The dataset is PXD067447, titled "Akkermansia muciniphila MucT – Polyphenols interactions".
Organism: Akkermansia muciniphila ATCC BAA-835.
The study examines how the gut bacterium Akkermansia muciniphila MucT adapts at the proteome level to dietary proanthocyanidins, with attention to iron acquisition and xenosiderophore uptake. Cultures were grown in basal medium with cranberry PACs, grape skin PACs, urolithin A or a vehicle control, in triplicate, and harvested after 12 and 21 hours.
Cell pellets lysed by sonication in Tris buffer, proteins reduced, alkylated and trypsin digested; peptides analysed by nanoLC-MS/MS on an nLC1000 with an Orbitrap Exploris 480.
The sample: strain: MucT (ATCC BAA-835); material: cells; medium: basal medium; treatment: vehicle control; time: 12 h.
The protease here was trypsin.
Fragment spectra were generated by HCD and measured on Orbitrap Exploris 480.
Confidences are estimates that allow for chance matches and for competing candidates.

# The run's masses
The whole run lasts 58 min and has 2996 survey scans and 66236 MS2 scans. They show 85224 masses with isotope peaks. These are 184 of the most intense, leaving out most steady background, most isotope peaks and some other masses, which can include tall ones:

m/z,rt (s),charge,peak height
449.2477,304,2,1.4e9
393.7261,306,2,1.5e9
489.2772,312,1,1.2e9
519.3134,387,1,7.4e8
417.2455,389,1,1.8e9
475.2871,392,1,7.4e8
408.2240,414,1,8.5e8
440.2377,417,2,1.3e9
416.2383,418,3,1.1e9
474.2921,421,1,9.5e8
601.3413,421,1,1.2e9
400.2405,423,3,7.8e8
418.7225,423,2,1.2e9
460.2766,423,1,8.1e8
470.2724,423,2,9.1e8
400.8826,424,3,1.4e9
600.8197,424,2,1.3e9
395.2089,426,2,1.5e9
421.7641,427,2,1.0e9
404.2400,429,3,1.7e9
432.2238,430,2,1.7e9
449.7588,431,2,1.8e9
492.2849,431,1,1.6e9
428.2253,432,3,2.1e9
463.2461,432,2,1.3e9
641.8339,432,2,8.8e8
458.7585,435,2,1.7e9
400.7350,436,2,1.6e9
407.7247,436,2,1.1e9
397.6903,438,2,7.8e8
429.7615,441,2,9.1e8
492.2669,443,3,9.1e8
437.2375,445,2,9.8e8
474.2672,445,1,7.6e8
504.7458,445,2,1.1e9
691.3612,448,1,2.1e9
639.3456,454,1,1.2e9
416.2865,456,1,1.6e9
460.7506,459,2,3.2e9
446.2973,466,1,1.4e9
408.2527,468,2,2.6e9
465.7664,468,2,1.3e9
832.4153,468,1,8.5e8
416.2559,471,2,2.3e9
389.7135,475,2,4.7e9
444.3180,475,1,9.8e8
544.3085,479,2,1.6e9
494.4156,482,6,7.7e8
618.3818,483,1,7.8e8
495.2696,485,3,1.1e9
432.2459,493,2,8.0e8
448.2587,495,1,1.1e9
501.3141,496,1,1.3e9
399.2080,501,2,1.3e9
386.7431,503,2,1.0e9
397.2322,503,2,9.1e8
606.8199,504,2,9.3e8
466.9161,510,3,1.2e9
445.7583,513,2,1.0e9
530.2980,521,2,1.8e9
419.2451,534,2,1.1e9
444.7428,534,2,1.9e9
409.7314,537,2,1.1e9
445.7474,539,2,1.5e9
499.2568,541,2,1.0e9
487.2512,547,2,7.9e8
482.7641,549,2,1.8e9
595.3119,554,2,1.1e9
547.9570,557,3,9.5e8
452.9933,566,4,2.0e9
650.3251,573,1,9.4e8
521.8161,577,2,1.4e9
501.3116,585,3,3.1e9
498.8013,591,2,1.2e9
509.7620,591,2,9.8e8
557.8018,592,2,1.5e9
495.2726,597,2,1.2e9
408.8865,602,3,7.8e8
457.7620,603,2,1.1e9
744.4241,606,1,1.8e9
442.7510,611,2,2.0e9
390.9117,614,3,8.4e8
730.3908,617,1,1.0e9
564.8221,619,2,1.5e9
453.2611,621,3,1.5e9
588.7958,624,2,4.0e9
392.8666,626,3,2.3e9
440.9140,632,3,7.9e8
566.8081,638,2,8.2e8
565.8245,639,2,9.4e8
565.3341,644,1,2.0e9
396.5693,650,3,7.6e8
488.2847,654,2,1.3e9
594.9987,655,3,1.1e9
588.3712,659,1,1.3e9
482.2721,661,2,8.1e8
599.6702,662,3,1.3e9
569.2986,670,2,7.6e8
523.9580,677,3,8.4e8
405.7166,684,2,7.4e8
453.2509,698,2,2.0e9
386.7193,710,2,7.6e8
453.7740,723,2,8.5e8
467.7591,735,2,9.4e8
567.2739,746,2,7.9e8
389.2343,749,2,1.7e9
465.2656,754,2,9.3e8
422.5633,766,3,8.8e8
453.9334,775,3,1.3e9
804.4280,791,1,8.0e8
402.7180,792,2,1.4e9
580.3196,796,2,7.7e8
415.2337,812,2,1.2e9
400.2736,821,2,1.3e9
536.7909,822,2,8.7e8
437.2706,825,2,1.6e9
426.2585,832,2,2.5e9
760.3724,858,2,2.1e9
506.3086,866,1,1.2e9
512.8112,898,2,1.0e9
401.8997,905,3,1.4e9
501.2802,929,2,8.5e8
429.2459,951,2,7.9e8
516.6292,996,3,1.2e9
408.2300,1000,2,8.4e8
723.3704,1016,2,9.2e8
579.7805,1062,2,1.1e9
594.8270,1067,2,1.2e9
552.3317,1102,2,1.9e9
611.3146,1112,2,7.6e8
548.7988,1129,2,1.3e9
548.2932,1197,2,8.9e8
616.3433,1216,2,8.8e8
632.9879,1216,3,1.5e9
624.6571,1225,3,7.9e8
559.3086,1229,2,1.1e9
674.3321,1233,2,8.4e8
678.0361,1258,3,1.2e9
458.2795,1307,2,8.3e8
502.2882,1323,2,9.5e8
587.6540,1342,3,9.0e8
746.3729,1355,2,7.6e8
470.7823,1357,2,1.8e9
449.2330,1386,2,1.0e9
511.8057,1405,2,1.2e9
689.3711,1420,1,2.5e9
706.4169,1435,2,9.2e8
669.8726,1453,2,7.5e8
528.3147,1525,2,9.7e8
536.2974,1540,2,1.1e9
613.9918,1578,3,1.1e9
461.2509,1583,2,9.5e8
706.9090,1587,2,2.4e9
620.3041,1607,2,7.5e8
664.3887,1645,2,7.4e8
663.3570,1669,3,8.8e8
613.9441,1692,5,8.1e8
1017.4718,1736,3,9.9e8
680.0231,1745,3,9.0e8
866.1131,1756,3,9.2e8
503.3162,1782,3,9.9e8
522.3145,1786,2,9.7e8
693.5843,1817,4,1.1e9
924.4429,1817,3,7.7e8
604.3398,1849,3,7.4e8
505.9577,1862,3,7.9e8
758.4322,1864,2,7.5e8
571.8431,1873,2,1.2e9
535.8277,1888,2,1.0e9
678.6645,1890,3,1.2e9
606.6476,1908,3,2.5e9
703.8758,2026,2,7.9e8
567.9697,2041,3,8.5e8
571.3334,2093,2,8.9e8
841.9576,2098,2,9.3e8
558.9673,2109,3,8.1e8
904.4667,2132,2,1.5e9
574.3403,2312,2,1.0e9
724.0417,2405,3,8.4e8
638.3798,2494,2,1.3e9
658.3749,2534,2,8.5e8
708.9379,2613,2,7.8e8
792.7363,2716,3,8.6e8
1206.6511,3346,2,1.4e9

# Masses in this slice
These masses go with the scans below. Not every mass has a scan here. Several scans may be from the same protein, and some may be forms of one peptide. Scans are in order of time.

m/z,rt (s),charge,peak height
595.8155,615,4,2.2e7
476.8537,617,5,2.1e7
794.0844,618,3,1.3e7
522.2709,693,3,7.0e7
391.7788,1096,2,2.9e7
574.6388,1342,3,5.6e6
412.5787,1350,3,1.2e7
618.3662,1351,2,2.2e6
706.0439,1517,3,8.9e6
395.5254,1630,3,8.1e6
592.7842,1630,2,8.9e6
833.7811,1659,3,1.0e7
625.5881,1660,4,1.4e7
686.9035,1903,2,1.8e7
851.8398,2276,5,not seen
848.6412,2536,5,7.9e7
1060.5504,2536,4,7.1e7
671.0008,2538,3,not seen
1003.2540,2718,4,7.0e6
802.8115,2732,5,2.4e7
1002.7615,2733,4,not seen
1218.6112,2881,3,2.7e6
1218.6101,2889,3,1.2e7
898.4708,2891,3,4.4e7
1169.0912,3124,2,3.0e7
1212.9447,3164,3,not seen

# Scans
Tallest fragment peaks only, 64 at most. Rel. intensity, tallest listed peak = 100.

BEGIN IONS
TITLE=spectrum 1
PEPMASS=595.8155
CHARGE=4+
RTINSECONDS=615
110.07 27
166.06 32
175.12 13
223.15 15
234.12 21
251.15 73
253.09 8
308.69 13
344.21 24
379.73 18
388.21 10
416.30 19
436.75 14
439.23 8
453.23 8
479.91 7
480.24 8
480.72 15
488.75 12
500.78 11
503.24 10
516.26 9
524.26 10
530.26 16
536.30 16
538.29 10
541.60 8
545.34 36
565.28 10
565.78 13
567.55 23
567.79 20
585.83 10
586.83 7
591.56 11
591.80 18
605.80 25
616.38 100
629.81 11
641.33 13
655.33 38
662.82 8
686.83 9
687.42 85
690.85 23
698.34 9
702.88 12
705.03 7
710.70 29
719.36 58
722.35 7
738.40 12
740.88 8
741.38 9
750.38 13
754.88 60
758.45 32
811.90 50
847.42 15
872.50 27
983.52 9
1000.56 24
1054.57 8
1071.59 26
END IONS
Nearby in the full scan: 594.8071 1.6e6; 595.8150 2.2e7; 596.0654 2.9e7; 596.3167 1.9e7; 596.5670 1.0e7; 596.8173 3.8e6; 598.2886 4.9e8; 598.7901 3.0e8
Peak identities: y1 +R = 175.12, y3 +KL = 416.30, y4 +E = 545.34, y5 +A = 616.38, y5 2+ = 308.69, y6 +A = 687.42, y6 2+ = 344.21, y7 +A = 758.45, y7 2+ = 379.73, y8 +N = 872.50, y8 2+ = 436.75, y10 +GA = 1000.56, y10 2+ = 500.78, y11 +A = 1071.59, y11 2+ = 536.30, y12 2+ +V = 585.83, y14 2+ +AY = 702.88, y15 2+ +A = 738.40, y16 3+ +H = 538.29, y20 3+ = 710.70, y21 4+ +H = 567.55, b2 +IH = 251.15, b3 +H = 388.21, b4 +D = 503.24, b7 2+ +KHH = 453.23, b8 2+ +A = 488.75, b9 2+ +A = 524.26, b10 2+ +Y = 605.80, b11 2+ +V = 655.33, b12 2+ +A = 690.85, b13 2+ +G = 719.36, b13 3+ = 479.91, b14 2+ +A = 754.88, b15 2+ +N = 811.90, b15 3+ = 541.60, b16 2+ +A = 847.42, b16 3+ = 565.28, y10-NH3 = 983.52, y11-NH3 = 1054.57, b6-H2O = 750.38, a2 = 223.15, parent-NH3 4+ = 591.56, int HD = 253.09, H immonium = 110.07, b13 3+ isotope = 480.24, y21 4+ isotope = 567.79
Ranking:
- IHHDKHHAAYVAGANAAAEKLR - 0.99
From: Superoxide dismutase (Amuc_1592, B2ULM5)

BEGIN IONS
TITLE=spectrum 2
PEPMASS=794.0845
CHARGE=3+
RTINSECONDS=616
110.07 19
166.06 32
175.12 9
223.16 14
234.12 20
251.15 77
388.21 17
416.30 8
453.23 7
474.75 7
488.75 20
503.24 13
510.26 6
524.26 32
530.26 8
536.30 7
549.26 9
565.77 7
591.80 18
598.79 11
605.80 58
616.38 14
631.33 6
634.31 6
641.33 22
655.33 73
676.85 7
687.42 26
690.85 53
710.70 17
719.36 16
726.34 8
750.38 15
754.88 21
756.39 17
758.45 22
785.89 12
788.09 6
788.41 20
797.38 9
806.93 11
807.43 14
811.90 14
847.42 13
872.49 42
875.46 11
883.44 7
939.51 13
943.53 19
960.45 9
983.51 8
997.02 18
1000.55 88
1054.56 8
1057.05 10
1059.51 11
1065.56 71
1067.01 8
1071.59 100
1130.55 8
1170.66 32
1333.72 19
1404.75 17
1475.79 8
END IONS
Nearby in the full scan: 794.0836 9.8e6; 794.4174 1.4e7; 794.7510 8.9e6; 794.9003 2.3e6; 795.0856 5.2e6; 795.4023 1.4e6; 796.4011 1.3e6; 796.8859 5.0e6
The same neutral mass as scan 1, at another charge and at about the same time. The peaks in common include that scan's y5, y6, y7, y8, y10, y11, y11 2+ and y20 3+.
Peak identities: y1 +R = 175.12, y3 +KL = 416.30, y5 +AE = 616.38, y6 +A = 687.42, y7 +A = 758.45, y8 +N = 872.49, y9 +A = 943.53, y10 +G = 1000.55, y11 +A = 1071.59, y11 2+ = 536.30, y12 +V = 1170.66, y13 +Y = 1333.72, y14 +A = 1404.75, y15 +A = 1475.79, y16 2+ +H = 806.93, y17 2+ +H = 875.46, y18 2+ +K = 939.51, y19 2+ +D = 997.02, y20 2+ +H = 1065.56, y20 3+ = 710.70, y21 3+ +H = 756.39, b2 +IH = 251.15, b3 +H = 388.21, b4 +D = 503.24, b5 +K = 631.33, b7 2+ +HH = 453.23, b8 2+ +A = 488.75, b9 2+ +A = 524.26, b10 2+ +Y = 605.80, b11 2+ +V = 655.33, b12 2+ +A = 690.85, b13 2+ +G = 719.36, b14 2+ +A = 754.88, b15 2+ +N = 811.90, b16 2+ +A = 847.42, y11-NH3 = 1054.56, y20-NH3 2+ = 1057.05, b6-H2O = 750.38, a2 = 223.16, parent-NH3 3+ = 788.41, H immonium = 110.07, y16 2+ isotope = 807.43
Ranking:
- IHHDKHHAAYVAGANAAAEKLR - 0.99
From: Superoxide dismutase (Amuc_1592, B2ULM5)

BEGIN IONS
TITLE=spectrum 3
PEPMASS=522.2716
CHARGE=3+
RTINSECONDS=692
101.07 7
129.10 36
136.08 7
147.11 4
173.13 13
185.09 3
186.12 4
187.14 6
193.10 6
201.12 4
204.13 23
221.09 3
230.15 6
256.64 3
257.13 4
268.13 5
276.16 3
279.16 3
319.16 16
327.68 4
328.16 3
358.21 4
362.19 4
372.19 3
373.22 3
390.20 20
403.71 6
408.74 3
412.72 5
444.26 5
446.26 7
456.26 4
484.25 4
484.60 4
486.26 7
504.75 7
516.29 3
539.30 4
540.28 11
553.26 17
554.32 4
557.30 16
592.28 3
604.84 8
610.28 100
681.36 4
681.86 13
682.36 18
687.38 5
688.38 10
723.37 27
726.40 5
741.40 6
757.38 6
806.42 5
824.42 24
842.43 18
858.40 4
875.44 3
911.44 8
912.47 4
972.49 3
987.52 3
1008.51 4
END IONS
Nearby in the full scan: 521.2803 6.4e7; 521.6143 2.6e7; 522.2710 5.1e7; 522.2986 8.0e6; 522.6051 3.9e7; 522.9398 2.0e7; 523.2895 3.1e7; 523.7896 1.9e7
Peak identities: y1 +K = 147.11, y2 +G = 204.13, y3 +D = 319.16, y4 +A = 390.20, y5 +Y = 553.26, y6 +G = 610.28, y7 +I = 723.37, y7 2+ = 362.19, y8 +T = 824.42, y8 2+ = 412.72, y9 +S = 911.44, y10 +P = 1008.51, y10 2+ = 504.75, y11 2+ +A = 540.28, b2 +TK = 230.15, b3 +Q = 358.21, b4 +Q = 486.26, b5 +A = 557.30, b5 2+ = 279.16, b6 2+ +P = 327.68, b7 +S = 741.40, b8 +T = 842.43, y1-H2O = 129.10, y2-H2O = 186.12, y4-H2O = 372.19, y5-H2O 2+ = 268.13, y6-H2O = 592.28, y8-H2O = 806.42, y8-H2O 2+ = 403.71, b5-H2O = 539.30, int PS = 185.09, int GY-CO = 193.10, int GY = 221.09, int QQ = 257.13, int QQA = 328.16, int KQQA = 456.26, Q immonium = 101.07, Y immonium = 136.08
Ranking:
- TKQQAPSTIGYADGK - 0.99
From: Superoxide dismutase (Amuc_1592, B2ULM5)

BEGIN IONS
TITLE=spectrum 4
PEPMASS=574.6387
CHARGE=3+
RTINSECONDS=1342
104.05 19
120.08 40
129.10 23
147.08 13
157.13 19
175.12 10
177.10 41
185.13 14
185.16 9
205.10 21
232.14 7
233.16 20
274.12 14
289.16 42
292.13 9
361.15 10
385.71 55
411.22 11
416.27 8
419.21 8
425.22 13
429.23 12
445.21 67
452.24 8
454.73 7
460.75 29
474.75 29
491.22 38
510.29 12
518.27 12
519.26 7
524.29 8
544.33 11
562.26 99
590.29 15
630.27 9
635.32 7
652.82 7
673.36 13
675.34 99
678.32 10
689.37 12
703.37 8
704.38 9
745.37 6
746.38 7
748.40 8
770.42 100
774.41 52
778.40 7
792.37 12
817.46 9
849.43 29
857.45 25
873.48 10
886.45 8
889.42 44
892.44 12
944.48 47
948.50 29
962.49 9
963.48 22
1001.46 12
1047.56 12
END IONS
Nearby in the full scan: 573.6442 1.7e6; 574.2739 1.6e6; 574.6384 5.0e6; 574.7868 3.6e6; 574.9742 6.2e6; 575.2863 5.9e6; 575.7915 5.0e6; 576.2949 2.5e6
Peak identities: y1 +R = 175.12, y2 +N = 289.16, y4 +SD = 491.22, y5 +A = 562.26, y6 +L = 675.34, y7 +V = 774.41, y8 +V = 873.48, b6 = 778.40, b7 +A = 849.43, b7 2+ = 425.22, b8 +V = 948.50, b8 2+ = 474.75, b9 +V = 1047.56, b9 2+ = 524.29, int KNEF = 519.26, M immonium = 104.05, F immonium = 120.08
Ranking:
- MKKNEFAVVLASDNR - 0.99
From: Glycosyl transferase family 8 (Amuc_0753, B2UQ54)
Probably mixed in: GFSSPEQALGR (2+, m/z 574.79): b2 = 205.10, y2 = 232.14, b3 = 292.13, y6 = 673.36, y7 = 770.42, y8 = 857.45, y9 = 944.48

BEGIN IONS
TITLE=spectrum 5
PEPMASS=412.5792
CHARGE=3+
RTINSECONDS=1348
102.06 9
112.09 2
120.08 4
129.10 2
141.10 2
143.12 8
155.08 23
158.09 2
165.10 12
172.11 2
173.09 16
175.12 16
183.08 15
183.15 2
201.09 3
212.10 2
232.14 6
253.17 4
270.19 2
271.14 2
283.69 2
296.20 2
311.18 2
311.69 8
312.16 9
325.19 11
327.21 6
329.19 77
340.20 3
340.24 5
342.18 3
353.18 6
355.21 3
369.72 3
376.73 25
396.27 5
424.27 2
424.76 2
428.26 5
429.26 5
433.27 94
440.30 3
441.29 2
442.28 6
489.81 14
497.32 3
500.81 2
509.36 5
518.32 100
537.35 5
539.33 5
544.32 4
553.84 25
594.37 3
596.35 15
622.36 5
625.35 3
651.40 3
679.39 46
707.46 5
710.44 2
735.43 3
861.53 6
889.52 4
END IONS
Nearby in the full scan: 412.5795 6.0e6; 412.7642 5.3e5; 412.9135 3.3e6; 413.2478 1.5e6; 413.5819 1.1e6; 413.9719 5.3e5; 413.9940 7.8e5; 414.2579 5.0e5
Peak identities: y1 +R = 175.12, y2 +G = 232.14, y3 +P = 329.19, y3 2+ = 165.10, y4 +L = 442.28, y5 +P = 539.33, y6 +G = 596.35, y7 2+ +R = 376.73, y8 2+ +L = 433.27, y9 2+ +L = 489.81, y10 2+ +G = 518.32, y11 2+ +A = 553.84, b2 +EA = 201.09, y1-NH3 = 158.09, y3-H2O = 311.18, y3-NH3 = 312.16, y4-H2O = 424.27, y7-NH3 = 735.43, y8-NH3 2+ = 424.76, b2-H2O = 183.08, b4-H2O = 353.18, b6-H2O = 622.36, b6-H2O 2+ = 311.69, b7-H2O = 679.39, b7-H2O 2+ = 340.20, b9-H2O = 889.52, a1 = 102.06, a2 = 173.09, int GP = 155.08, int LRG = 327.21, int GLLR = 440.30, R-NH3 immonium = 112.09
Ranking:
- EAGLLRGPLPGR - 0.99
From: Glycosyl transferase family 8 (Amuc_0753, B2UQ54)

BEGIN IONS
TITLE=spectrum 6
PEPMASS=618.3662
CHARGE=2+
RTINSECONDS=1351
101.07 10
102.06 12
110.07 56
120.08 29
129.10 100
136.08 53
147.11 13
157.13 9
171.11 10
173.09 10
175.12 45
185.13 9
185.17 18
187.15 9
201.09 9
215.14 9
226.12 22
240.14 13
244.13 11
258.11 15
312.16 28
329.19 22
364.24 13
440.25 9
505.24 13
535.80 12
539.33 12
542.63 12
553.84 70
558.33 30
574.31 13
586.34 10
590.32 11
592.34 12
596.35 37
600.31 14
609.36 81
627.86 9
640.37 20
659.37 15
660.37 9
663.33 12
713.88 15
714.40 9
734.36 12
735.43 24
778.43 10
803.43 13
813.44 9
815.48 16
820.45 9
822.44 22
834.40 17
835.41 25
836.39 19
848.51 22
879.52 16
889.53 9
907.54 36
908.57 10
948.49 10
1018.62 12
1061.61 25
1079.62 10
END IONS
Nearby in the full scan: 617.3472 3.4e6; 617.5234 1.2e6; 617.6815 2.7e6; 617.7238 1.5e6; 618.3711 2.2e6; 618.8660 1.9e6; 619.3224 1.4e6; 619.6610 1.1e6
The same neutral mass as scan 5, at another charge and at about the same time. Shared peaks include scan 5's b2, y1, y3, y5, y6 and y11 2+.
Peak identities: y1 +R = 175.12, y3 +PG = 329.19, y5 +PL = 539.33, y6 +G = 596.35, y11 2+ = 553.84, b2 +EA = 201.09, b3 +G = 258.11, b6 +LLR = 640.37, b9 +GPL = 907.54, b11 +PG = 1061.61, y3-NH3 = 312.16, y7-NH3 = 735.43, y8-NH3 = 848.51, y10-NH3 = 1018.62, b9-H2O = 889.53, a1 = 102.06, a2 = 173.09, parent-H2O 2+ = 609.36
Ranking:
- EAGLLRGPLPGR - 0.99
From: Glycosyl transferase family 8 (Amuc_0753, B2UQ54)

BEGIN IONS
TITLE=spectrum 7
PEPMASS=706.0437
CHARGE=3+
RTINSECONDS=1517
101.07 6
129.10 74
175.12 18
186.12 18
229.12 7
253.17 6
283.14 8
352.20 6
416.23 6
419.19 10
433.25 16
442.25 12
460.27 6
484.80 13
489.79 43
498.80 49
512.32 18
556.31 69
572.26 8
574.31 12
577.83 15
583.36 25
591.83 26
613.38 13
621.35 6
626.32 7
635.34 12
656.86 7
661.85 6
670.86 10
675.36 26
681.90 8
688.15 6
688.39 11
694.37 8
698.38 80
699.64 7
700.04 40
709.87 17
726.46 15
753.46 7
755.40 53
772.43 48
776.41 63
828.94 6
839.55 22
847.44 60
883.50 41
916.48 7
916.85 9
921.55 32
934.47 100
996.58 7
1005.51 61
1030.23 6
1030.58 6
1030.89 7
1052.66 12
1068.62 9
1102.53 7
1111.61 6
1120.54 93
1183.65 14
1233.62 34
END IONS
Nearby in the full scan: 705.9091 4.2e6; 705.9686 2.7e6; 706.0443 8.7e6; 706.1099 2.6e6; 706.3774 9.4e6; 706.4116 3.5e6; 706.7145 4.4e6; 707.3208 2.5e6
Peak identities: y1 +R = 175.12, y3 +WV = 460.27, y4 +N = 574.31, y5 +T = 675.36, y6 +T = 776.41, y7 +A = 847.44, y8 +S = 934.47, y9 +A = 1005.51, y10 +D = 1120.54, y11 +L = 1233.62, y13 2+ +GK = 709.87, b4 = 512.32, b5 +A = 583.36, b6 +D = 698.38, b7 +G = 755.40, b8 +K = 883.50, b8 2+ = 442.25, b9 +L = 996.58, b9 2+ = 498.80, b10 +D = 1111.61, b10 2+ = 556.31, b11 2+ +A = 591.83, b12 2+ +S = 635.34, b13 2+ +A = 670.86, b16 2+ +TTN = 828.94, y10-H2O = 1102.53, b2-NH3 = 253.17, b8-H2O 2+ = 433.25, b9-H2O 2+ = 489.79, b13-H2O 2+ = 661.85, parent-H2O 3+ = 700.04, int GK = 186.12, int LD = 229.12
Ranking:
- LREIADGKLDASATTNWVR - 0.99
From: Superoxide dismutase (Amuc_1592, B2ULM5)
Probably mixed in: DSGVNVIIGVRPGK (2+, m/z 705.91): b6 = 572.26, y6 = 613.38, y7 = 726.46, y8 = 839.55, y10 = 1052.66

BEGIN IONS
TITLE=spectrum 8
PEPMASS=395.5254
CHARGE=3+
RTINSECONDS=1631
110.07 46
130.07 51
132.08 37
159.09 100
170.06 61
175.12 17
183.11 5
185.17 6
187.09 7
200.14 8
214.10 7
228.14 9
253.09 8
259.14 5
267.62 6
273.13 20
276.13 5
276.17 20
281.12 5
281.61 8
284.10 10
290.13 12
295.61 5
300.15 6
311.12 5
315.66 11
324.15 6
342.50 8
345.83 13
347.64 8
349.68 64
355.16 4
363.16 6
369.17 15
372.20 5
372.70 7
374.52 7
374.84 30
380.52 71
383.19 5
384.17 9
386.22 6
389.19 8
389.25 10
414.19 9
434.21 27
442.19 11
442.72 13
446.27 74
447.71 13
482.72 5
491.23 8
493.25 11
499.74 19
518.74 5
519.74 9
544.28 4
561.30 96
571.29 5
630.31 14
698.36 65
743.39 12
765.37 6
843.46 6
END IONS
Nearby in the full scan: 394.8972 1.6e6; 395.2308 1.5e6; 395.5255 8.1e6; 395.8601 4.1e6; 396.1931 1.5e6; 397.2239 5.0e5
Peak identities: y1 +R = 175.12, y2 +T = 276.17, y3 +L = 389.25, y4 +G = 446.27, y5 +D = 561.30, y6 +H = 698.36, y6 2+ = 349.68, y7 2+ +W = 442.72, y8 2+ +N = 499.74, y2-NH3 = 259.14, y5-NH3 = 544.28, y7-NH3 2+ = 434.21, y8-NH3 2+ = 491.23, b2-NH3 = 284.10, a2 = 273.13, int HD = 253.09, int WH = 324.15, H immonium = 110.07, W immonium = 159.09
Ranking:
- WNWHDGLTR - 0.99
From: Glycosyl transferase family 8 (Amuc_0753, B2UQ54)

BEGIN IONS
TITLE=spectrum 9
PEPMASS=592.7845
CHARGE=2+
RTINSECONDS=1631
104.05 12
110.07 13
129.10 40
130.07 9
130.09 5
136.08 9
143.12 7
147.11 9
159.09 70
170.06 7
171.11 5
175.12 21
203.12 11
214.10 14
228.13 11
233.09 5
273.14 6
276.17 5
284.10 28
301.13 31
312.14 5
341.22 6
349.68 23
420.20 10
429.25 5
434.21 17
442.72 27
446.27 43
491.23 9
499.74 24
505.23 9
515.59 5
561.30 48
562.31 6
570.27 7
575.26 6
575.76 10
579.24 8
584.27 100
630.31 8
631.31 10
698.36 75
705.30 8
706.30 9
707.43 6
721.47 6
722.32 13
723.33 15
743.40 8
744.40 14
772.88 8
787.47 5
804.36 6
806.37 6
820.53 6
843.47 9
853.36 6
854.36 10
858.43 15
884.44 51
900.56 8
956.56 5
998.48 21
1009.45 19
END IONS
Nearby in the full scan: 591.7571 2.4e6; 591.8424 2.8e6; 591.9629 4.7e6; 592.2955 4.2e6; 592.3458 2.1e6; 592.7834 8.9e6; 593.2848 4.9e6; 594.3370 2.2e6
Same neutral mass as scan 8, in a different charge state and at about the same time. Recurring here: that scan's y1, y2, y4, y5, y6, y6 2+, y7 2+ and y8 2+.
Peak identities: y1 +R = 175.12, y2 +T = 276.17, y4 +GL = 446.27, y5 +D = 561.30, y6 +H = 698.36, y6 2+ = 349.68, y7 +W = 884.44, y7 2+ = 442.72, y8 +N = 998.48, y8 2+ = 499.74, b2 +WN = 301.13, y4-NH3 = 429.25, y7-NH3 2+ = 434.21, y8-NH3 2+ = 491.23, b2-NH3 = 284.10, a2 = 273.14, parent-NH3 2+ = 584.27, int GL-CO = 143.12, int GL = 171.11, H immonium = 110.07, W immonium = 159.09
Ranking:
- WNWHDGLTR - 0.99
From: Glycosyl transferase family 8 (Amuc_0753, B2UQ54)

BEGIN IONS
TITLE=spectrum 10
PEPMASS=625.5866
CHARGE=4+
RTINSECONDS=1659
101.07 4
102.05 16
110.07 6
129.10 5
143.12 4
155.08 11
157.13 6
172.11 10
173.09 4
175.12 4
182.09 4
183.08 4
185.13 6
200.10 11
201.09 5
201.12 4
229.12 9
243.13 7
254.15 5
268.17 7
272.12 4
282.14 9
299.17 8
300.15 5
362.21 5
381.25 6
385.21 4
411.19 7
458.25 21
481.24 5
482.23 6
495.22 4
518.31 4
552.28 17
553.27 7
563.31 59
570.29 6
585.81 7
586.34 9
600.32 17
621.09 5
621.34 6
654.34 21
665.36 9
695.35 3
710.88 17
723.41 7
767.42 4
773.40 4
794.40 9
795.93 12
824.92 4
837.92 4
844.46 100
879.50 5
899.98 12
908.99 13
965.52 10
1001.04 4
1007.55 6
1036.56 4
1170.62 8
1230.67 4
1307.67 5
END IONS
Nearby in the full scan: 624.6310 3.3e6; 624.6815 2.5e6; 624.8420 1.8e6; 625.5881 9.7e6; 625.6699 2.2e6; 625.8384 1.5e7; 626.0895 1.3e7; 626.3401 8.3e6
Peak identities: y1 +R = 175.12, y3 +PW = 458.25, y5 +HK = 723.41, y5 2+ = 362.21, y7 +GV = 879.50, y8 +Q = 1007.55, y9 +Y = 1170.62, y9 2+ = 585.81, y10 +H = 1307.67, y10 2+ = 654.34, y11 2+ +L = 710.88, y12 2+ +I = 767.42, y13 2+ +G = 795.93, y14 2+ +P = 844.46, y14 3+ = 563.31, y15 2+ +E = 908.99, y16 2+ +L = 965.52, y17 2+ +A = 1001.04, y18 2+ +A = 1036.56, b2 +QA = 200.10, b3 +V = 299.17, b6 +EAA = 570.29, b13 2+ = 665.36, y15-H2O 2+ = 899.98, b2-H2O = 182.09, b2-NH3 = 183.08, b3-NH3 = 282.14, b4-NH3 = 411.19, b5-H2O = 481.24, b5-NH3 = 482.23, b6-H2O = 552.28, b8-H2O = 794.40, a1 = 101.07, a2 = 172.11, parent-H2O 4+ = 621.09, parent-NH3 4+ = 621.34, int PG = 155.08, int AL-CO = 157.13, int EA-CO = 173.09, int AL = 185.13, int EA = 201.09, int VE-CO = 201.12, int VE = 229.12, int LE = 243.13, int PGI = 268.17, int EAA = 272.12, int AVE = 300.15, int PGIL = 381.25, int EAAL = 385.21, int PGILH = 518.31, E immonium = 102.05, H immonium = 110.07
Ranking:
- QAVEAALEPGILHYQGVHKPWR - 0.99
From: Glycosyl transferase family 8 (Amuc_0753, B2UQ54)

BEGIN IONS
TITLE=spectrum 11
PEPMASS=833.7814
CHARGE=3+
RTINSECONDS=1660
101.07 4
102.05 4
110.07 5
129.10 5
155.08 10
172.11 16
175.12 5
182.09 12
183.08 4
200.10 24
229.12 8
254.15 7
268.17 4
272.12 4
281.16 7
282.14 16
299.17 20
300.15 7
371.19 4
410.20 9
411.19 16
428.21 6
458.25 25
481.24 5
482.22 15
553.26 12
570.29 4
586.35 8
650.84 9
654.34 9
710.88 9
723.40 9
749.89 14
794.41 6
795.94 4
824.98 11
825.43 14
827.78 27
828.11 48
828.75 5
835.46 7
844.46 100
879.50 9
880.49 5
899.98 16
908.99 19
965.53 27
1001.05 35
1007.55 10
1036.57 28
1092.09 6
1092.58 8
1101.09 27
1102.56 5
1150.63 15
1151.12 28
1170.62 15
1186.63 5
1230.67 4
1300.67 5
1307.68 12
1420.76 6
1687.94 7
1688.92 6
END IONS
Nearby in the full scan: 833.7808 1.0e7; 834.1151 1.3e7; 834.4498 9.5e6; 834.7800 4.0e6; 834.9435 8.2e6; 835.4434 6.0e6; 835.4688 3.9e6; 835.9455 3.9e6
Same neutral mass as scan 10, in a different charge state and at about the same time. Recurring here: scan 10's y10 2+, y11 2+, y13 2+, y14 2+, y15 2+, y16 2+, y17 2+ and y18 2+.
Peak identities: y1 +R = 175.12, y3 +PW = 458.25, y4 +K = 586.35, y5 +H = 723.40, y7 +GV = 879.50, y8 +Q = 1007.55, y9 +Y = 1170.62, y10 +H = 1307.68, y10 2+ = 654.34, y11 +L = 1420.76, y11 2+ = 710.88, y13 2+ +GI = 795.94, y14 2+ +P = 844.46, y15 2+ +E = 908.99, y16 2+ +L = 965.53, y17 2+ +A = 1001.05, y18 2+ +A = 1036.57, y19 2+ +E = 1101.09, y20 2+ +V = 1150.63, b2 +QA = 200.10, b3 +V = 299.17, b4 +E = 428.21, b6 +AA = 570.29, y15-H2O 2+ = 899.98, y19-H2O 2+ = 1092.09, y19-NH3 2+ = 1092.58, b2-H2O = 182.09, b2-NH3 = 183.08, b3-H2O = 281.16, b3-NH3 = 282.14, b4-H2O = 410.20, b4-NH3 = 411.19, b5-H2O = 481.24, b5-NH3 = 482.22, b6-NH3 = 553.26, b8-H2O = 794.41, a1 = 101.07, a2 = 172.11, parent-H2O 3+ = 827.78, parent-NH3 3+ = 828.11, int PG = 155.08, int VE = 229.12, int PGI = 268.17, int EAA = 272.12, int AVEA = 371.19, E immonium = 102.05, H immonium = 110.07, y20 2+ isotope = 1151.12
Ranking:
- QAVEAALEPGILHYQGVHKPWR - 0.99
From: Glycosyl transferase family 8 (Amuc_0753, B2UQ54)

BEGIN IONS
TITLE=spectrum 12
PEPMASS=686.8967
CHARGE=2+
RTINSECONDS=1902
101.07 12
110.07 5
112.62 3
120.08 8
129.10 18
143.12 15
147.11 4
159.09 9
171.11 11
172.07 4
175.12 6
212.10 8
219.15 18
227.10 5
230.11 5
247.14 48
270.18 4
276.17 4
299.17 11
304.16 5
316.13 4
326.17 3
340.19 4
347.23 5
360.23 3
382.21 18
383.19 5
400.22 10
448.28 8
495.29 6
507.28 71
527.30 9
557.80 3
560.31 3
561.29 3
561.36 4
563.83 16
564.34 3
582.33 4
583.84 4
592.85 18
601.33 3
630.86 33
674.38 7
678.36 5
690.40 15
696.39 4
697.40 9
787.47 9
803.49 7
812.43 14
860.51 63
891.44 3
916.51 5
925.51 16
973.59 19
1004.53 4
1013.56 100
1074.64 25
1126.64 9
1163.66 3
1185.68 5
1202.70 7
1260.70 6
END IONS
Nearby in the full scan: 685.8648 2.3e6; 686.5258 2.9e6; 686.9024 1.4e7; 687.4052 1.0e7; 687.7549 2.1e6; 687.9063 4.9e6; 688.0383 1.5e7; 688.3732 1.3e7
Peak identities: y1 +R = 175.12, y2 +E = 304.16, y4 +KE = 561.29, y5 +L = 674.38, y6 +L = 787.47, y7 +E = 916.51, y8 +P = 1013.56, y8 2+ = 507.28, y9 +I = 1126.64, y9 2+ = 563.83, b2 +VF = 247.14, b3 +I = 360.23, a2 = 219.15, int IPE = 340.19, F immonium = 120.08
Ranking:
- VFIPELLKEER - 0.99
From: Glycosyl transferase family 8 (Amuc_0753, B2UQ54)

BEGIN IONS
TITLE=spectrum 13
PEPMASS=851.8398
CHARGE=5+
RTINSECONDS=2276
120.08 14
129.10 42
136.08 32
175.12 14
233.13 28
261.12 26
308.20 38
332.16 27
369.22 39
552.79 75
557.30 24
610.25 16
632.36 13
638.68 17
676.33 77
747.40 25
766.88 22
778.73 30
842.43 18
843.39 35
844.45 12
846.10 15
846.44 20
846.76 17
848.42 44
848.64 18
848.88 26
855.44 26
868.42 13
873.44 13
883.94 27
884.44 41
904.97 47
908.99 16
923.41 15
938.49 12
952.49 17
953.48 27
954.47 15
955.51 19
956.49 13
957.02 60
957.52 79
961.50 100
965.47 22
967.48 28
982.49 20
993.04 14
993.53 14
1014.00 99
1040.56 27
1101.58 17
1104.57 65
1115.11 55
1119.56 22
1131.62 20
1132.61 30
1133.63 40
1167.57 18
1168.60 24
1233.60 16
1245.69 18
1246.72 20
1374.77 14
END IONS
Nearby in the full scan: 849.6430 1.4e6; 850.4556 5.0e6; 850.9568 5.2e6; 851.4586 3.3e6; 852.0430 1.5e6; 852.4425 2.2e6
Peak identities: y1 +R = 175.12, y5 = 632.36, y6 +D = 747.40, y9 +PM(ox)L = 1104.57, y9 2+ = 552.79, y10 +E = 1233.60, y13 2+ +DAL = 766.88, y14 2+ +Y = 848.42, y15 2+ +A = 883.94, y16 2+ +Y = 965.47, y17 2+ +P = 1014.00, y17 3+ = 676.33, y20 2+ +PPL = 1167.57, y20 3+ = 778.73, b5 = 557.30, b8 +PST = 842.43, b9 +I = 955.51, b16 2+ = 855.44, b17 2+ +V = 904.97, b18 2+ +L = 961.50, b21 2+ +PPL = 1115.11, b9-NH3 = 938.49, b18-H2O 2+ = 952.49, int PY-CO = 233.13, int PY = 261.12, int LPP = 308.20, int PYA = 332.16, int PYAYD = 610.25, Y immonium = 136.08, y15 2+ isotope = 884.44
Ranking:
- TKQQAPSTIGYADGKYVLPPLPYAYDALEPM(ox)LDEKTVR - 0.90
From: Superoxide dismutase (Amuc_1592, B2ULM5)

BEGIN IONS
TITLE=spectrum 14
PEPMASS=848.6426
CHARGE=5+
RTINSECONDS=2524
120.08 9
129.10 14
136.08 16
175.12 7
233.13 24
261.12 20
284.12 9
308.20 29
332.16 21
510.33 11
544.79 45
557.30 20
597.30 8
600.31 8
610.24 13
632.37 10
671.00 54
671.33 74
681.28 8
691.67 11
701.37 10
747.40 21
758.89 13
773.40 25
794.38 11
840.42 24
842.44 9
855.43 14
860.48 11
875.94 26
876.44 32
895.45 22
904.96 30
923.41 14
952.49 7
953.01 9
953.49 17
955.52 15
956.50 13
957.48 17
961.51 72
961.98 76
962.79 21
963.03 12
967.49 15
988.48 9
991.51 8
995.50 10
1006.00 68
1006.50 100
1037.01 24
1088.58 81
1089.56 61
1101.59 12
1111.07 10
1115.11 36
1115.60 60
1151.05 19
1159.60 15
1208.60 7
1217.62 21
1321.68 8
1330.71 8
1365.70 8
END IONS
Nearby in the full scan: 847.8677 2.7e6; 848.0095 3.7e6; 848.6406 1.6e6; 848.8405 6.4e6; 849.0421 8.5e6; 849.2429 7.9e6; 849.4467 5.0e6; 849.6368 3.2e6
Compared with scan 13, this peptide measures about 15.99 Da lighter. Recurring here: that scan's b9, b16 2+, b17 2+, b18 2+, b21 2+, y1, y5 and y6. Moved by the same mass, divided by the ion's charge: scan 13's y9 to 1088.58, y9 2+ to 544.79, y10 to 1217.62, y13 2+ to 758.89, y14 2+ to 840.42.
Peak identities: y1 +R = 175.12, y5 = 632.37, y6 +D = 747.40, y7 +L = 860.48, y9 +PM = 1088.58, y9 2+ = 544.79, y10 +E = 1217.62, y11 +L = 1330.71, y12 2+ +A = 701.37, y13 2+ +D = 758.89, y14 2+ +Y = 840.42, y15 2+ +A = 875.94, y16 2+ +Y = 957.48, y17 2+ +P = 1006.00, y17 3+ = 671.00, y19 2+ +PL = 1111.07, y20 2+ +P = 1159.60, y20 3+ = 773.40, b5 = 557.30, b8 +PST = 842.44, b9 +I = 955.52, b16 2+ = 855.43, b17 2+ +V = 904.96, b18 2+ +L = 961.51, b21 2+ +PPL = 1115.11, y10-H2O 2+ = 600.31, int PY-CO = 233.13, int PY = 261.12, int LPP = 308.20, int PYA = 332.16, Y immonium = 136.08, y17 3+ isotope = 671.33, y15 2+ isotope = 876.44, y17 2+ isotope = 1006.50, b21 2+ isotope = 1115.60
Ranking:
- TKQQAPSTIGYADGKYVLPPLPYAYDALEPMLDEKTVR - 0.99
From: Superoxide dismutase (Amuc_1592, B2ULM5)

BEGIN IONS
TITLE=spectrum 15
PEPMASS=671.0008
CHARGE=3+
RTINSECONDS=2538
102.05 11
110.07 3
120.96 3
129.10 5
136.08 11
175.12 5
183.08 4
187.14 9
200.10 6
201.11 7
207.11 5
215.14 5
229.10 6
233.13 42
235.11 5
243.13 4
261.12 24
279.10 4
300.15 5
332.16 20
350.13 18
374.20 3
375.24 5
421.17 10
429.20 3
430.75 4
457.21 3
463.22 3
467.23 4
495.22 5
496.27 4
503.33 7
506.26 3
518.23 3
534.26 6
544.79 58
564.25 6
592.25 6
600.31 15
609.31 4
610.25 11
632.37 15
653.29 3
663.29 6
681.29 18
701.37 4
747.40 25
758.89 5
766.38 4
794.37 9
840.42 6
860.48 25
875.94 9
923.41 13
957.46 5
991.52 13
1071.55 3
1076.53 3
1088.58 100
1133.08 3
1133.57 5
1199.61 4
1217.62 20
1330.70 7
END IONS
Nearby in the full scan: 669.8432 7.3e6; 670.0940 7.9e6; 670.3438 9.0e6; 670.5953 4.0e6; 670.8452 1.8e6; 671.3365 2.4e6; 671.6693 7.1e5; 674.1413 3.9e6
Compared with scan 14, this peptide measures about 2228.20 Da lighter. The peaks in common include that scan's y9 2+, y10, y11, y12 2+, y13 2+, y14 2+, y15 2+ and y16 2+.
Peak identities: y1 +R = 175.12, y3 +TV = 375.24, y4 +K = 503.33, y5 +E = 632.37, y6 +D = 747.40, y6 2+ = 374.20, y7 +L = 860.48, y7 2+ = 430.75, y8 +M = 991.52, y8 2+ = 496.27, y9 +P = 1088.58, y9 2+ = 544.79, y10 +E = 1217.62, y10 2+ = 609.31, y11 +L = 1330.70, y12 2+ +A = 701.37, y13 2+ +D = 758.89, y14 2+ +Y = 840.42, y15 2+ +A = 875.94, y16 2+ +Y = 957.46, b2 +PY = 261.12, b3 +A = 332.16, b4 +Y = 495.22, b5 +D = 610.25, b6 +A = 681.29, b7 +L = 794.37, b8 +E = 923.41, y9-NH3 = 1071.55, y10-H2O = 1199.61, y10-H2O 2+ = 600.31, a2 = 233.13, a4 = 467.23, a6 = 653.29, a7 = 766.38, int PM-CO = 201.11, int YA-CO = 207.11, int LE-CO = 215.14, int PM = 229.10, int YA = 235.11, int LE = 243.13, int YD = 279.10, int DAL = 300.15, int AYD = 350.13, int AYDA = 421.17, int DALE = 429.20, int PMLD = 457.21, int YDAL = 463.22, E immonium = 102.05, Y immonium = 136.08
Ranking:
- PYAYDALEPMLDEKTVR - 0.99
From: Superoxide dismutase (Amuc_1592, B2ULM5)

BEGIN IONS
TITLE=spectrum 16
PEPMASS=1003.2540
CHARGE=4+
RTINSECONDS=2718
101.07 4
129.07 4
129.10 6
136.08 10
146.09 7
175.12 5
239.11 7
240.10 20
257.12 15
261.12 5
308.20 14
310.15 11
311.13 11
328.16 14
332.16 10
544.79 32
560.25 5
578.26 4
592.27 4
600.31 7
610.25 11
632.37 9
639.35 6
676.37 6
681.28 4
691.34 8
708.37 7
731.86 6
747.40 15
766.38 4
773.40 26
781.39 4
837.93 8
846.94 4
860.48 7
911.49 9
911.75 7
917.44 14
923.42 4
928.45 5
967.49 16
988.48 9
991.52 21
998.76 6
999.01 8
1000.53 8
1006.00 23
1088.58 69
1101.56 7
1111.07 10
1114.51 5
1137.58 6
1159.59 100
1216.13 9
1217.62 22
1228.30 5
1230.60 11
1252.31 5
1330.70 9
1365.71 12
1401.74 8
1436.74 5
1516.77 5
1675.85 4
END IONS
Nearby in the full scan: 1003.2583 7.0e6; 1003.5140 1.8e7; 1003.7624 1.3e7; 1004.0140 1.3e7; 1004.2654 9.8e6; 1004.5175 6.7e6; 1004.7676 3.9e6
Against scan 14, this peptide measures about 229.19 Da lighter. Shared peaks include that scan's y9, y9 2+, y10, y11, y17 2+, y19 2+, y20 2+ and y20 3+. Moved by the same mass, divided by the ion's charge: scan 14's b21 2+ to 1000.53 (b19 2+ here).
Peak identities: y1 +R = 175.12, y5 = 632.37, y6 +D = 747.40, y7 +L = 860.48, y8 +M = 991.52, y9 +P = 1088.58, y9 2+ = 544.79, y10 +E = 1217.62, y11 +L = 1330.70, y12 +A = 1401.74, y13 +D = 1516.77, y17 2+ = 1006.00, y19 2+ +PL = 1111.07, y20 2+ +P = 1159.59, y20 3+ = 773.40, y21 2+ +L = 1216.13, y33 3+ = 1228.30, b2 +QQ = 257.12, b3 +A = 328.16, b16 2+ = 846.94, b19 2+ +PPL = 1000.53, y10-H2O 2+ = 600.31, b2-H2O = 239.11, b2-NH3 = 240.10, b3-H2O = 310.15, b3-NH3 = 311.13, b7-H2O = 708.37, b9-H2O = 928.45, b11-H2O = 1114.51, b14-H2O 2+ = 731.86, b15-H2O 2+ = 781.39, b16-NH3 = 1675.85, b16-H2O 2+ = 837.93, a1 = 101.07, parent-H2O 4+ = 998.76, parent-NH3 4+ = 999.01, int PY = 261.12, int LPP = 308.20, int PYA = 332.16, int PYAYD = 610.25, int PPLPYA = 639.35, Y immonium = 136.08
Ranking:
- QQAPSTIGYADGKYVLPPLPYAYDALEPMLDEKTVR - 0.90
From: Superoxide dismutase (Amuc_1592, B2ULM5)

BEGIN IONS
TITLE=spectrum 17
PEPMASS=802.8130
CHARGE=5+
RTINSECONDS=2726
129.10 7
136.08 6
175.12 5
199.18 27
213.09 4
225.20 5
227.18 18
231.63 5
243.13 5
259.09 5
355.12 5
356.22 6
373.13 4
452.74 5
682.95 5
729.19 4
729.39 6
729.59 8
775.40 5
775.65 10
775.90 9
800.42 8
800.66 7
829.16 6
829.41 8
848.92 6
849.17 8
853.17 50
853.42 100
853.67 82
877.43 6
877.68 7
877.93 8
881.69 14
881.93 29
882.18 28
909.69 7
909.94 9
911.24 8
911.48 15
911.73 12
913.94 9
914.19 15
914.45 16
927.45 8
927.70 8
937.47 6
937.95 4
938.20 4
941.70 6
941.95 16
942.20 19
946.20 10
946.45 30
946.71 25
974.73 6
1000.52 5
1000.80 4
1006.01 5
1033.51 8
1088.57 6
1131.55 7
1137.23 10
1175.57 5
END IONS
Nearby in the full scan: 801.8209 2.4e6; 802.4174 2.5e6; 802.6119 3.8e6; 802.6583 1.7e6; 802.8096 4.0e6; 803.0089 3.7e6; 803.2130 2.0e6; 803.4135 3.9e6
Same neutral mass as scan 16, at another charge and at about the same time. Recurring here: scan 16's b19 2+, y1, y9 and y17 2+.
Peak identities: y1 +R = 175.12, y9 = 1088.57, y17 2+ = 1006.01, b9 = 946.45, b19 2+ = 1000.52, y6-H2O = 729.39, Y immonium = 136.08
Ranking:
- QQAPSTIGYADGKYVLPPLPYAYDALEPMLDEKTVR - 0.60
From: Superoxide dismutase (Amuc_1592, B2ULM5), if the peptide is right

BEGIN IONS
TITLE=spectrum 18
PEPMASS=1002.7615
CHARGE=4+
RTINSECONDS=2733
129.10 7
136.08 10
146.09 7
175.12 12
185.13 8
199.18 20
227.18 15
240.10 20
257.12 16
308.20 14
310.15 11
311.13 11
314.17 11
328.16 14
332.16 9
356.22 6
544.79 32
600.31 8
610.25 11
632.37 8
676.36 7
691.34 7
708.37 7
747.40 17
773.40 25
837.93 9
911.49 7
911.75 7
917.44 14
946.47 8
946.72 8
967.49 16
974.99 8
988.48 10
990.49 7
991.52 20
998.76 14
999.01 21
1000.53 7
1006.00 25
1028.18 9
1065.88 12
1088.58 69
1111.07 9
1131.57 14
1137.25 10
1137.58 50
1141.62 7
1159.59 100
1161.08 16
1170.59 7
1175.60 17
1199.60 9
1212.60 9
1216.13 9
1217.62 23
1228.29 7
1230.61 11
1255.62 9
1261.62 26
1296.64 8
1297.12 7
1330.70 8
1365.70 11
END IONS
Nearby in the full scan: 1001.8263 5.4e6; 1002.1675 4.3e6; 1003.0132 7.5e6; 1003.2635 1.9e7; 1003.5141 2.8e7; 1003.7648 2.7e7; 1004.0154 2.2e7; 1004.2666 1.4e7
Peak identities: nothing assigned
Ranking: unassigned

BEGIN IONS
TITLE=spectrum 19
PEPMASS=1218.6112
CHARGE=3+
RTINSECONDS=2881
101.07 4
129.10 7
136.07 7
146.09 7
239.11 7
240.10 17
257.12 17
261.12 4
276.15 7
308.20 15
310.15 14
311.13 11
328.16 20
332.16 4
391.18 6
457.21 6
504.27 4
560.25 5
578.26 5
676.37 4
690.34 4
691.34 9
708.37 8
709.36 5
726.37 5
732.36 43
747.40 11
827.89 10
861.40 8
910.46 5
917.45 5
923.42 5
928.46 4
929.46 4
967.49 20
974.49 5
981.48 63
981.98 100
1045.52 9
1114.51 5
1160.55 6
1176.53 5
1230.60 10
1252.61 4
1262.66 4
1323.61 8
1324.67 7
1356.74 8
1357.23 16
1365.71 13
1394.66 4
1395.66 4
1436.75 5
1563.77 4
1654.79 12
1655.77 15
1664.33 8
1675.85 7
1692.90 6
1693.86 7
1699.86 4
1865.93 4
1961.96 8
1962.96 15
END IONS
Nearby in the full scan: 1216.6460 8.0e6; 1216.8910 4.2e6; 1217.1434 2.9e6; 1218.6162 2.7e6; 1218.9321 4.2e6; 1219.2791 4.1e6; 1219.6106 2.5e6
Peak identities: y2 +EK = 276.15, y3 +D = 391.18, y4 +L = 504.27, y6 +PM = 732.36, y7 +E = 861.40, y8 +L = 974.49, y9 +A = 1045.52, y10 +D = 1160.55, y11 +Y = 1323.61, y12 +A = 1394.66, y14 +PY = 1654.79, y14 2+ = 827.89, y17 +PPL = 1961.96, y17 2+ = 981.48, b2 +QQ = 257.12, b3 +A = 328.16, b7 = 726.37, y1-H2O = 129.10, b2-H2O = 239.11, b2-NH3 = 240.10, b3-H2O = 310.15, b3-NH3 = 311.13, b7-H2O = 708.37, b7-NH3 = 709.36, b9-H2O = 928.46, b11-H2O = 1114.51, b16-NH3 = 1675.85, a1 = 101.07, int PY = 261.12, int LPP = 308.20, int PYA = 332.16, int PMLD = 457.21, Y immonium = 136.07, b9-H2O isotope = 929.46, y17 2+ isotope = 981.98, y12 isotope = 1395.66, y17 isotope = 1962.96
Ranking:
- QQAPSTIGYADGKYVLPPLPYAYDALEPMLDEK - 0.90
From: Superoxide dismutase (Amuc_1592, B2ULM5)

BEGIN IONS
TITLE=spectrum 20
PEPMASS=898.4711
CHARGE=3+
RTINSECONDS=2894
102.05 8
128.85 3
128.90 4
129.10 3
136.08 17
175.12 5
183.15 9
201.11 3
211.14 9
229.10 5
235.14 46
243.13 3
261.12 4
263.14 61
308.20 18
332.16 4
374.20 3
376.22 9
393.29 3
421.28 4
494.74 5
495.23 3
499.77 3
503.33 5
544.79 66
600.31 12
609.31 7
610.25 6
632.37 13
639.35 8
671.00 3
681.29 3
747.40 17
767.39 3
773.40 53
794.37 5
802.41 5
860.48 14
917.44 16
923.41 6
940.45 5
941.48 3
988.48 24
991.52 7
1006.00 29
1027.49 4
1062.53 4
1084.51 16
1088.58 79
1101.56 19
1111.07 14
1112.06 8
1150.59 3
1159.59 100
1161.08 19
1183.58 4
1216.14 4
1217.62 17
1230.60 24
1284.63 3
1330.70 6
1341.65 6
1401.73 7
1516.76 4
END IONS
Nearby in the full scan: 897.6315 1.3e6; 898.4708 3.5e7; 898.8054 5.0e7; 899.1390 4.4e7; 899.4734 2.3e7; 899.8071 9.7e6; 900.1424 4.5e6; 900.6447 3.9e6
Against scan 15, the neutral mass is about 682.41 Da heavier. Recurring here: scan 15's y6 2+, y7, y8, y9, y9 2+, y10, y10 2+ and y11.
Peak identities: y1 +R = 175.12, y4 +KTV = 503.33, y5 +E = 632.37, y6 +D = 747.40, y6 2+ = 374.20, y7 +L = 860.48, y8 +M = 991.52, y9 +P = 1088.58, y9 2+ = 544.79, y10 +E = 1217.62, y10 2+ = 609.31, y11 +L = 1330.70, y12 +A = 1401.73, y13 +D = 1516.76, y17 2+ = 1006.00, y18 2+ +L = 1062.53, y19 2+ +P = 1111.07, y20 2+ +P = 1159.59, y20 3+ = 773.40, y21 2+ +L = 1216.14, b2 +YV = 263.14, b3 +L = 376.22, y10-H2O 2+ = 600.31, y20-H2O 2+ = 1150.59, a2 = 235.14, int LP-CO = 183.15, int PM-CO = 201.11, int LP = 211.14, int PM = 229.10, int LE = 243.13, int PY = 261.12, int LPP = 308.20, int PYA = 332.16, int LPPL = 421.28, int PYAYD = 610.25, int PPLPYA = 639.35, int PYAYDA = 681.29, E immonium = 102.05, Y immonium = 136.08
Ranking:
- YVLPPLPYAYDALEPMLDEKTVR - 0.99
From: Superoxide dismutase (Amuc_1592, B2ULM5)

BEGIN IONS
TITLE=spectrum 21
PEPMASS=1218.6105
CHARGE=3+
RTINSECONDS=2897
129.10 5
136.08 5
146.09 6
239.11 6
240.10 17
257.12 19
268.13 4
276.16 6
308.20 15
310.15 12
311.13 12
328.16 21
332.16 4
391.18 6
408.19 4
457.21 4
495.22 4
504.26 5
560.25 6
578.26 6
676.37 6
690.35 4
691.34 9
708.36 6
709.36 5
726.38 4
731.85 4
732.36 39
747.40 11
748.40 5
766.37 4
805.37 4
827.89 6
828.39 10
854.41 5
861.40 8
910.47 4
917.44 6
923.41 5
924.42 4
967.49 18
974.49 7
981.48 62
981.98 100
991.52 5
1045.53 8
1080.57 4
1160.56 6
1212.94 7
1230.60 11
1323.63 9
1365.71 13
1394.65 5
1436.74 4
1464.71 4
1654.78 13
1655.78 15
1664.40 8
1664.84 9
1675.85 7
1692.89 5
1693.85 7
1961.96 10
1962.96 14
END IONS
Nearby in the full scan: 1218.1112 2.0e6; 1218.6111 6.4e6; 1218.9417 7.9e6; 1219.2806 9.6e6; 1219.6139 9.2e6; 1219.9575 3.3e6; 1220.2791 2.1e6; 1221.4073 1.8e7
Same precursor as scan 19 and at about the same time. Recurring here: that scan's y9, y10, y11, y12, y14, y14 2+, y17 and y17 2+.
Peak identities: y2 +EK = 276.16, y3 +D = 391.18, y4 +L = 504.26, y6 +PM = 732.36, y7 +E = 861.40, y8 +L = 974.49, y9 +A = 1045.53, y10 +D = 1160.56, y11 +Y = 1323.63, y12 +A = 1394.65, y14 +PY = 1654.78, y14 2+ = 827.89, y17 +PPL = 1961.96, y17 2+ = 981.48, y26 2+ = 1464.71, b2 +QQ = 257.12, b3 +A = 328.16, b7 = 726.38, b16 = 1692.89, y1-H2O = 129.10, b2-H2O = 239.11, b2-NH3 = 240.10, b3-H2O = 310.15, b3-NH3 = 311.13, b4-NH3 = 408.19, b5-NH3 = 495.22, b7-H2O = 708.36, b7-NH3 = 709.36, b8-NH3 = 766.37, b14-H2O 2+ = 731.85, b16-NH3 = 1675.85, b19-H2O 2+ = 991.52, parent-NH3 3+ = 1212.94, int LPP = 308.20, int PYA = 332.16, Y immonium = 136.08, y14 2+ isotope = 828.39, y17 2+ isotope = 981.98, y14 isotope = 1655.78, y17 isotope = 1962.96
Ranking:
- QQAPSTIGYADGKYVLPPLPYAYDALEPMLDEK - 0.90
From: Superoxide dismutase (Amuc_1592, B2ULM5)

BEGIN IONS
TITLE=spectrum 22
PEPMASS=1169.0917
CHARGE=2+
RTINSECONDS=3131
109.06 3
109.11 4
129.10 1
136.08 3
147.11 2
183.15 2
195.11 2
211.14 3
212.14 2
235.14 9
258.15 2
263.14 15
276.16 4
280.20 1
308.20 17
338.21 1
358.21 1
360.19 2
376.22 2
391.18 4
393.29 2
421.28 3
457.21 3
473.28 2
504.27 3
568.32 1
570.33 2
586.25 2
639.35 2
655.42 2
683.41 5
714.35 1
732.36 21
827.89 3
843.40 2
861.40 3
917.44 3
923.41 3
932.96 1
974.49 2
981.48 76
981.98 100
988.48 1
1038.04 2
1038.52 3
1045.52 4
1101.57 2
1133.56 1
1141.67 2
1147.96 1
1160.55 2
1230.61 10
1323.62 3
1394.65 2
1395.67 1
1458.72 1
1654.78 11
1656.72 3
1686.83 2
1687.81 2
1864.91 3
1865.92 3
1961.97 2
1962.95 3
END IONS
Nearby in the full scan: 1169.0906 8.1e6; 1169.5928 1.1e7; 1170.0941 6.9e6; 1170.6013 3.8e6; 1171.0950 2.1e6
Relative to scan 20, the neutral mass is about 356.22 Da lighter. Recurring here: that scan's b2 and b3. Moved by the same mass: that scan's y4 to 147.11 (y1 here), y5 to 276.16 (y2 here), y6 to 391.18 (y3 here), y7 to 504.27 (y4 here), y9 to 732.36 (y6 here).
Peak identities: y1 +K = 147.11, y2 +E = 276.16, y3 +D = 391.18, y4 +L = 504.27, y6 +PM = 732.36, y7 +E = 861.40, y8 +L = 974.49, y9 +A = 1045.52, y10 +D = 1160.55, y11 +Y = 1323.62, y12 +A = 1394.65, y14 +PY = 1654.78, y14 2+ = 827.89, y16 +PL = 1864.91, y16 2+ = 932.96, y17 +P = 1961.97, y17 2+ = 981.48, b2 +YV = 263.14, b3 +L = 376.22, b4 +P = 473.28, b5 +P = 570.33, b6 +L = 683.41, y1-H2O = 129.10, y2-H2O = 258.15, y6-H2O = 714.35, y7-H2O = 843.40, b3-H2O = 358.21, a2 = 235.14, a6 = 655.42, int LP-CO = 183.15, int PP = 195.11, int LP = 211.14, int LPP = 308.20, int LPPL = 421.28, int PMLD = 457.21, int PMLDE = 586.25, int PPLPYA = 639.35, Y immonium = 136.08, y17 2+ isotope = 981.98, y16 isotope = 1865.92
Ranking:
- YVLPPLPYAYDALEPMLDEK - 0.99
From: Superoxide dismutase (Amuc_1592, B2ULM5)

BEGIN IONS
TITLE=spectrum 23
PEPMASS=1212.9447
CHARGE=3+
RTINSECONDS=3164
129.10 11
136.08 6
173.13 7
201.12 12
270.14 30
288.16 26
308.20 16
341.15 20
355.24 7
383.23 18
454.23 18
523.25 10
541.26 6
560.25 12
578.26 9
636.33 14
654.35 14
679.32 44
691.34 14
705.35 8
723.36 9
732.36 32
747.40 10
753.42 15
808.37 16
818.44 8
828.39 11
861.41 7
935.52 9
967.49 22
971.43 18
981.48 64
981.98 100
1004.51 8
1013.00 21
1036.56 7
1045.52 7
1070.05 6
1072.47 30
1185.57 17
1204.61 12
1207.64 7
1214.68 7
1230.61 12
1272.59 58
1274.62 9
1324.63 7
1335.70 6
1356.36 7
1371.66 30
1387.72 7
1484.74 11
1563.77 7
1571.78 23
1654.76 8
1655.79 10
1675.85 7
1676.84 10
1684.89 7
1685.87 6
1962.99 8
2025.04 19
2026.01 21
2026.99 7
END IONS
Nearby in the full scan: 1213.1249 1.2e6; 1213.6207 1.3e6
Compared with scan 21, the neutral mass is about 17.00 Da lighter. The peaks in common include that scan's y6, y7, y9, y14 and y17 2+. Shifted by that mass: scan 21's b16 to 1675.85.
Peak identities: y6 = 732.36, y7 +E = 861.41, y9 +AL = 1045.52, y14 = 1654.76, y17 2+ +PPL = 981.48, y28 2+ = 1571.78, b16 = 1675.85, y1-H2O = 129.10, b6-H2O = 578.26, b7-H2O = 691.34, b23-NH3 2+ = 1230.61, Y immonium = 136.08, y17 2+ isotope = 981.98, b16 isotope = 1676.84
Ranking:
- (pyro)-QQAPSTIGYADGKYVLPPLPYAYDALEPMLDEK - 0.60
From: Superoxide dismutase (Amuc_1592, B2ULM5), if the peptide is right

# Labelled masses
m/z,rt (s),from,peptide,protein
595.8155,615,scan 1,IHHDKHHAAYVAGANAAAEKLR,Superoxide dismutase (B2ULM5)
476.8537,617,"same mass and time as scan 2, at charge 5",IHHDKHHAAYVAGANAAAEKLR,Superoxide dismutase (B2ULM5)
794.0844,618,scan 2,IHHDKHHAAYVAGANAAAEKLR,Superoxide dismutase (B2ULM5)
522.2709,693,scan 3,TKQQAPSTIGYADGK,Superoxide dismutase (B2ULM5)
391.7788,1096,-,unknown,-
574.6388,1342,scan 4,MKKNEFAVVLASDNR,Glycosyl transferase family 8 (B2UQ54)
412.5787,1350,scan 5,EAGLLRGPLPGR,Glycosyl transferase family 8 (B2UQ54)
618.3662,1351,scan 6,EAGLLRGPLPGR,Glycosyl transferase family 8 (B2UQ54)
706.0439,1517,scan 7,LREIADGKLDASATTNWVR,Superoxide dismutase (B2ULM5)
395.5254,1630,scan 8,WNWHDGLTR,Glycosyl transferase family 8 (B2UQ54)
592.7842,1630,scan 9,WNWHDGLTR,Glycosyl transferase family 8 (B2UQ54)
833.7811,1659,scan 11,QAVEAALEPGILHYQGVHKPWR,Glycosyl transferase family 8 (B2UQ54)
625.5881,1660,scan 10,QAVEAALEPGILHYQGVHKPWR,Glycosyl transferase family 8 (B2UQ54)
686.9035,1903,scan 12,VFIPELLKEER,Glycosyl transferase family 8 (B2UQ54)
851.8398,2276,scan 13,TKQQAPSTIGYADGKYVLPPLPYAYDALEPM(ox)LDEKTVR,Superoxide dismutase (B2ULM5)
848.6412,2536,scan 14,TKQQAPSTIGYADGKYVLPPLPYAYDALEPMLDEKTVR,Superoxide dismutase (B2ULM5)
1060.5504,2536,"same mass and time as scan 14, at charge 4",TKQQAPSTIGYADGKYVLPPLPYAYDALEPMLDEKTVR,Superoxide dismutase (B2ULM5)
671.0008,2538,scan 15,PYAYDALEPMLDEKTVR,Superoxide dismutase (B2ULM5)
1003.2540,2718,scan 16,QQAPSTIGYADGKYVLPPLPYAYDALEPMLDEKTVR,Superoxide dismutase (B2ULM5)
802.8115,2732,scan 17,QQAPSTIGYADGKYVLPPLPYAYDALEPMLDEKTVR (uncertain),"Superoxide dismutase (B2ULM5), if the peptide is right"
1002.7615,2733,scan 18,unknown,-
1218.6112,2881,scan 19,QQAPSTIGYADGKYVLPPLPYAYDALEPMLDEK,Superoxide dismutase (B2ULM5)
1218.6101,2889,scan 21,QQAPSTIGYADGKYVLPPLPYAYDALEPMLDEK,Superoxide dismutase (B2ULM5)
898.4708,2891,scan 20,YVLPPLPYAYDALEPMLDEKTVR,Superoxide dismutase (B2ULM5)
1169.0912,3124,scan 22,YVLPPLPYAYDALEPMLDEK,Superoxide dismutase (B2ULM5)
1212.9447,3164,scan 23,(pyro)-QQAPSTIGYADGKYVLPPLPYAYDALEPMLDEK (uncertain),"Superoxide dismutase (B2ULM5), if the peptide is right"

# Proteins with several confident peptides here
- Scans 1, 2, 3, 7, 13, 14, 15, 16, 19, 20, 21 and 22: 9 peptides of Superoxide dismutase (Amuc_1592, B2ULM5). These scans cover residues 2-78 of its 214 residues. Scans 17 and 23 may belong here too.
- Scans 4, 5, 6, 8, 9, 10, 11 and 12: 5 peptides of Glycosyl transferase family 8 (Amuc_0753, B2UQ54). These scans cover residues 5-19, 97-107, 219-227, 246-267 and 283-294 of its 328 residues.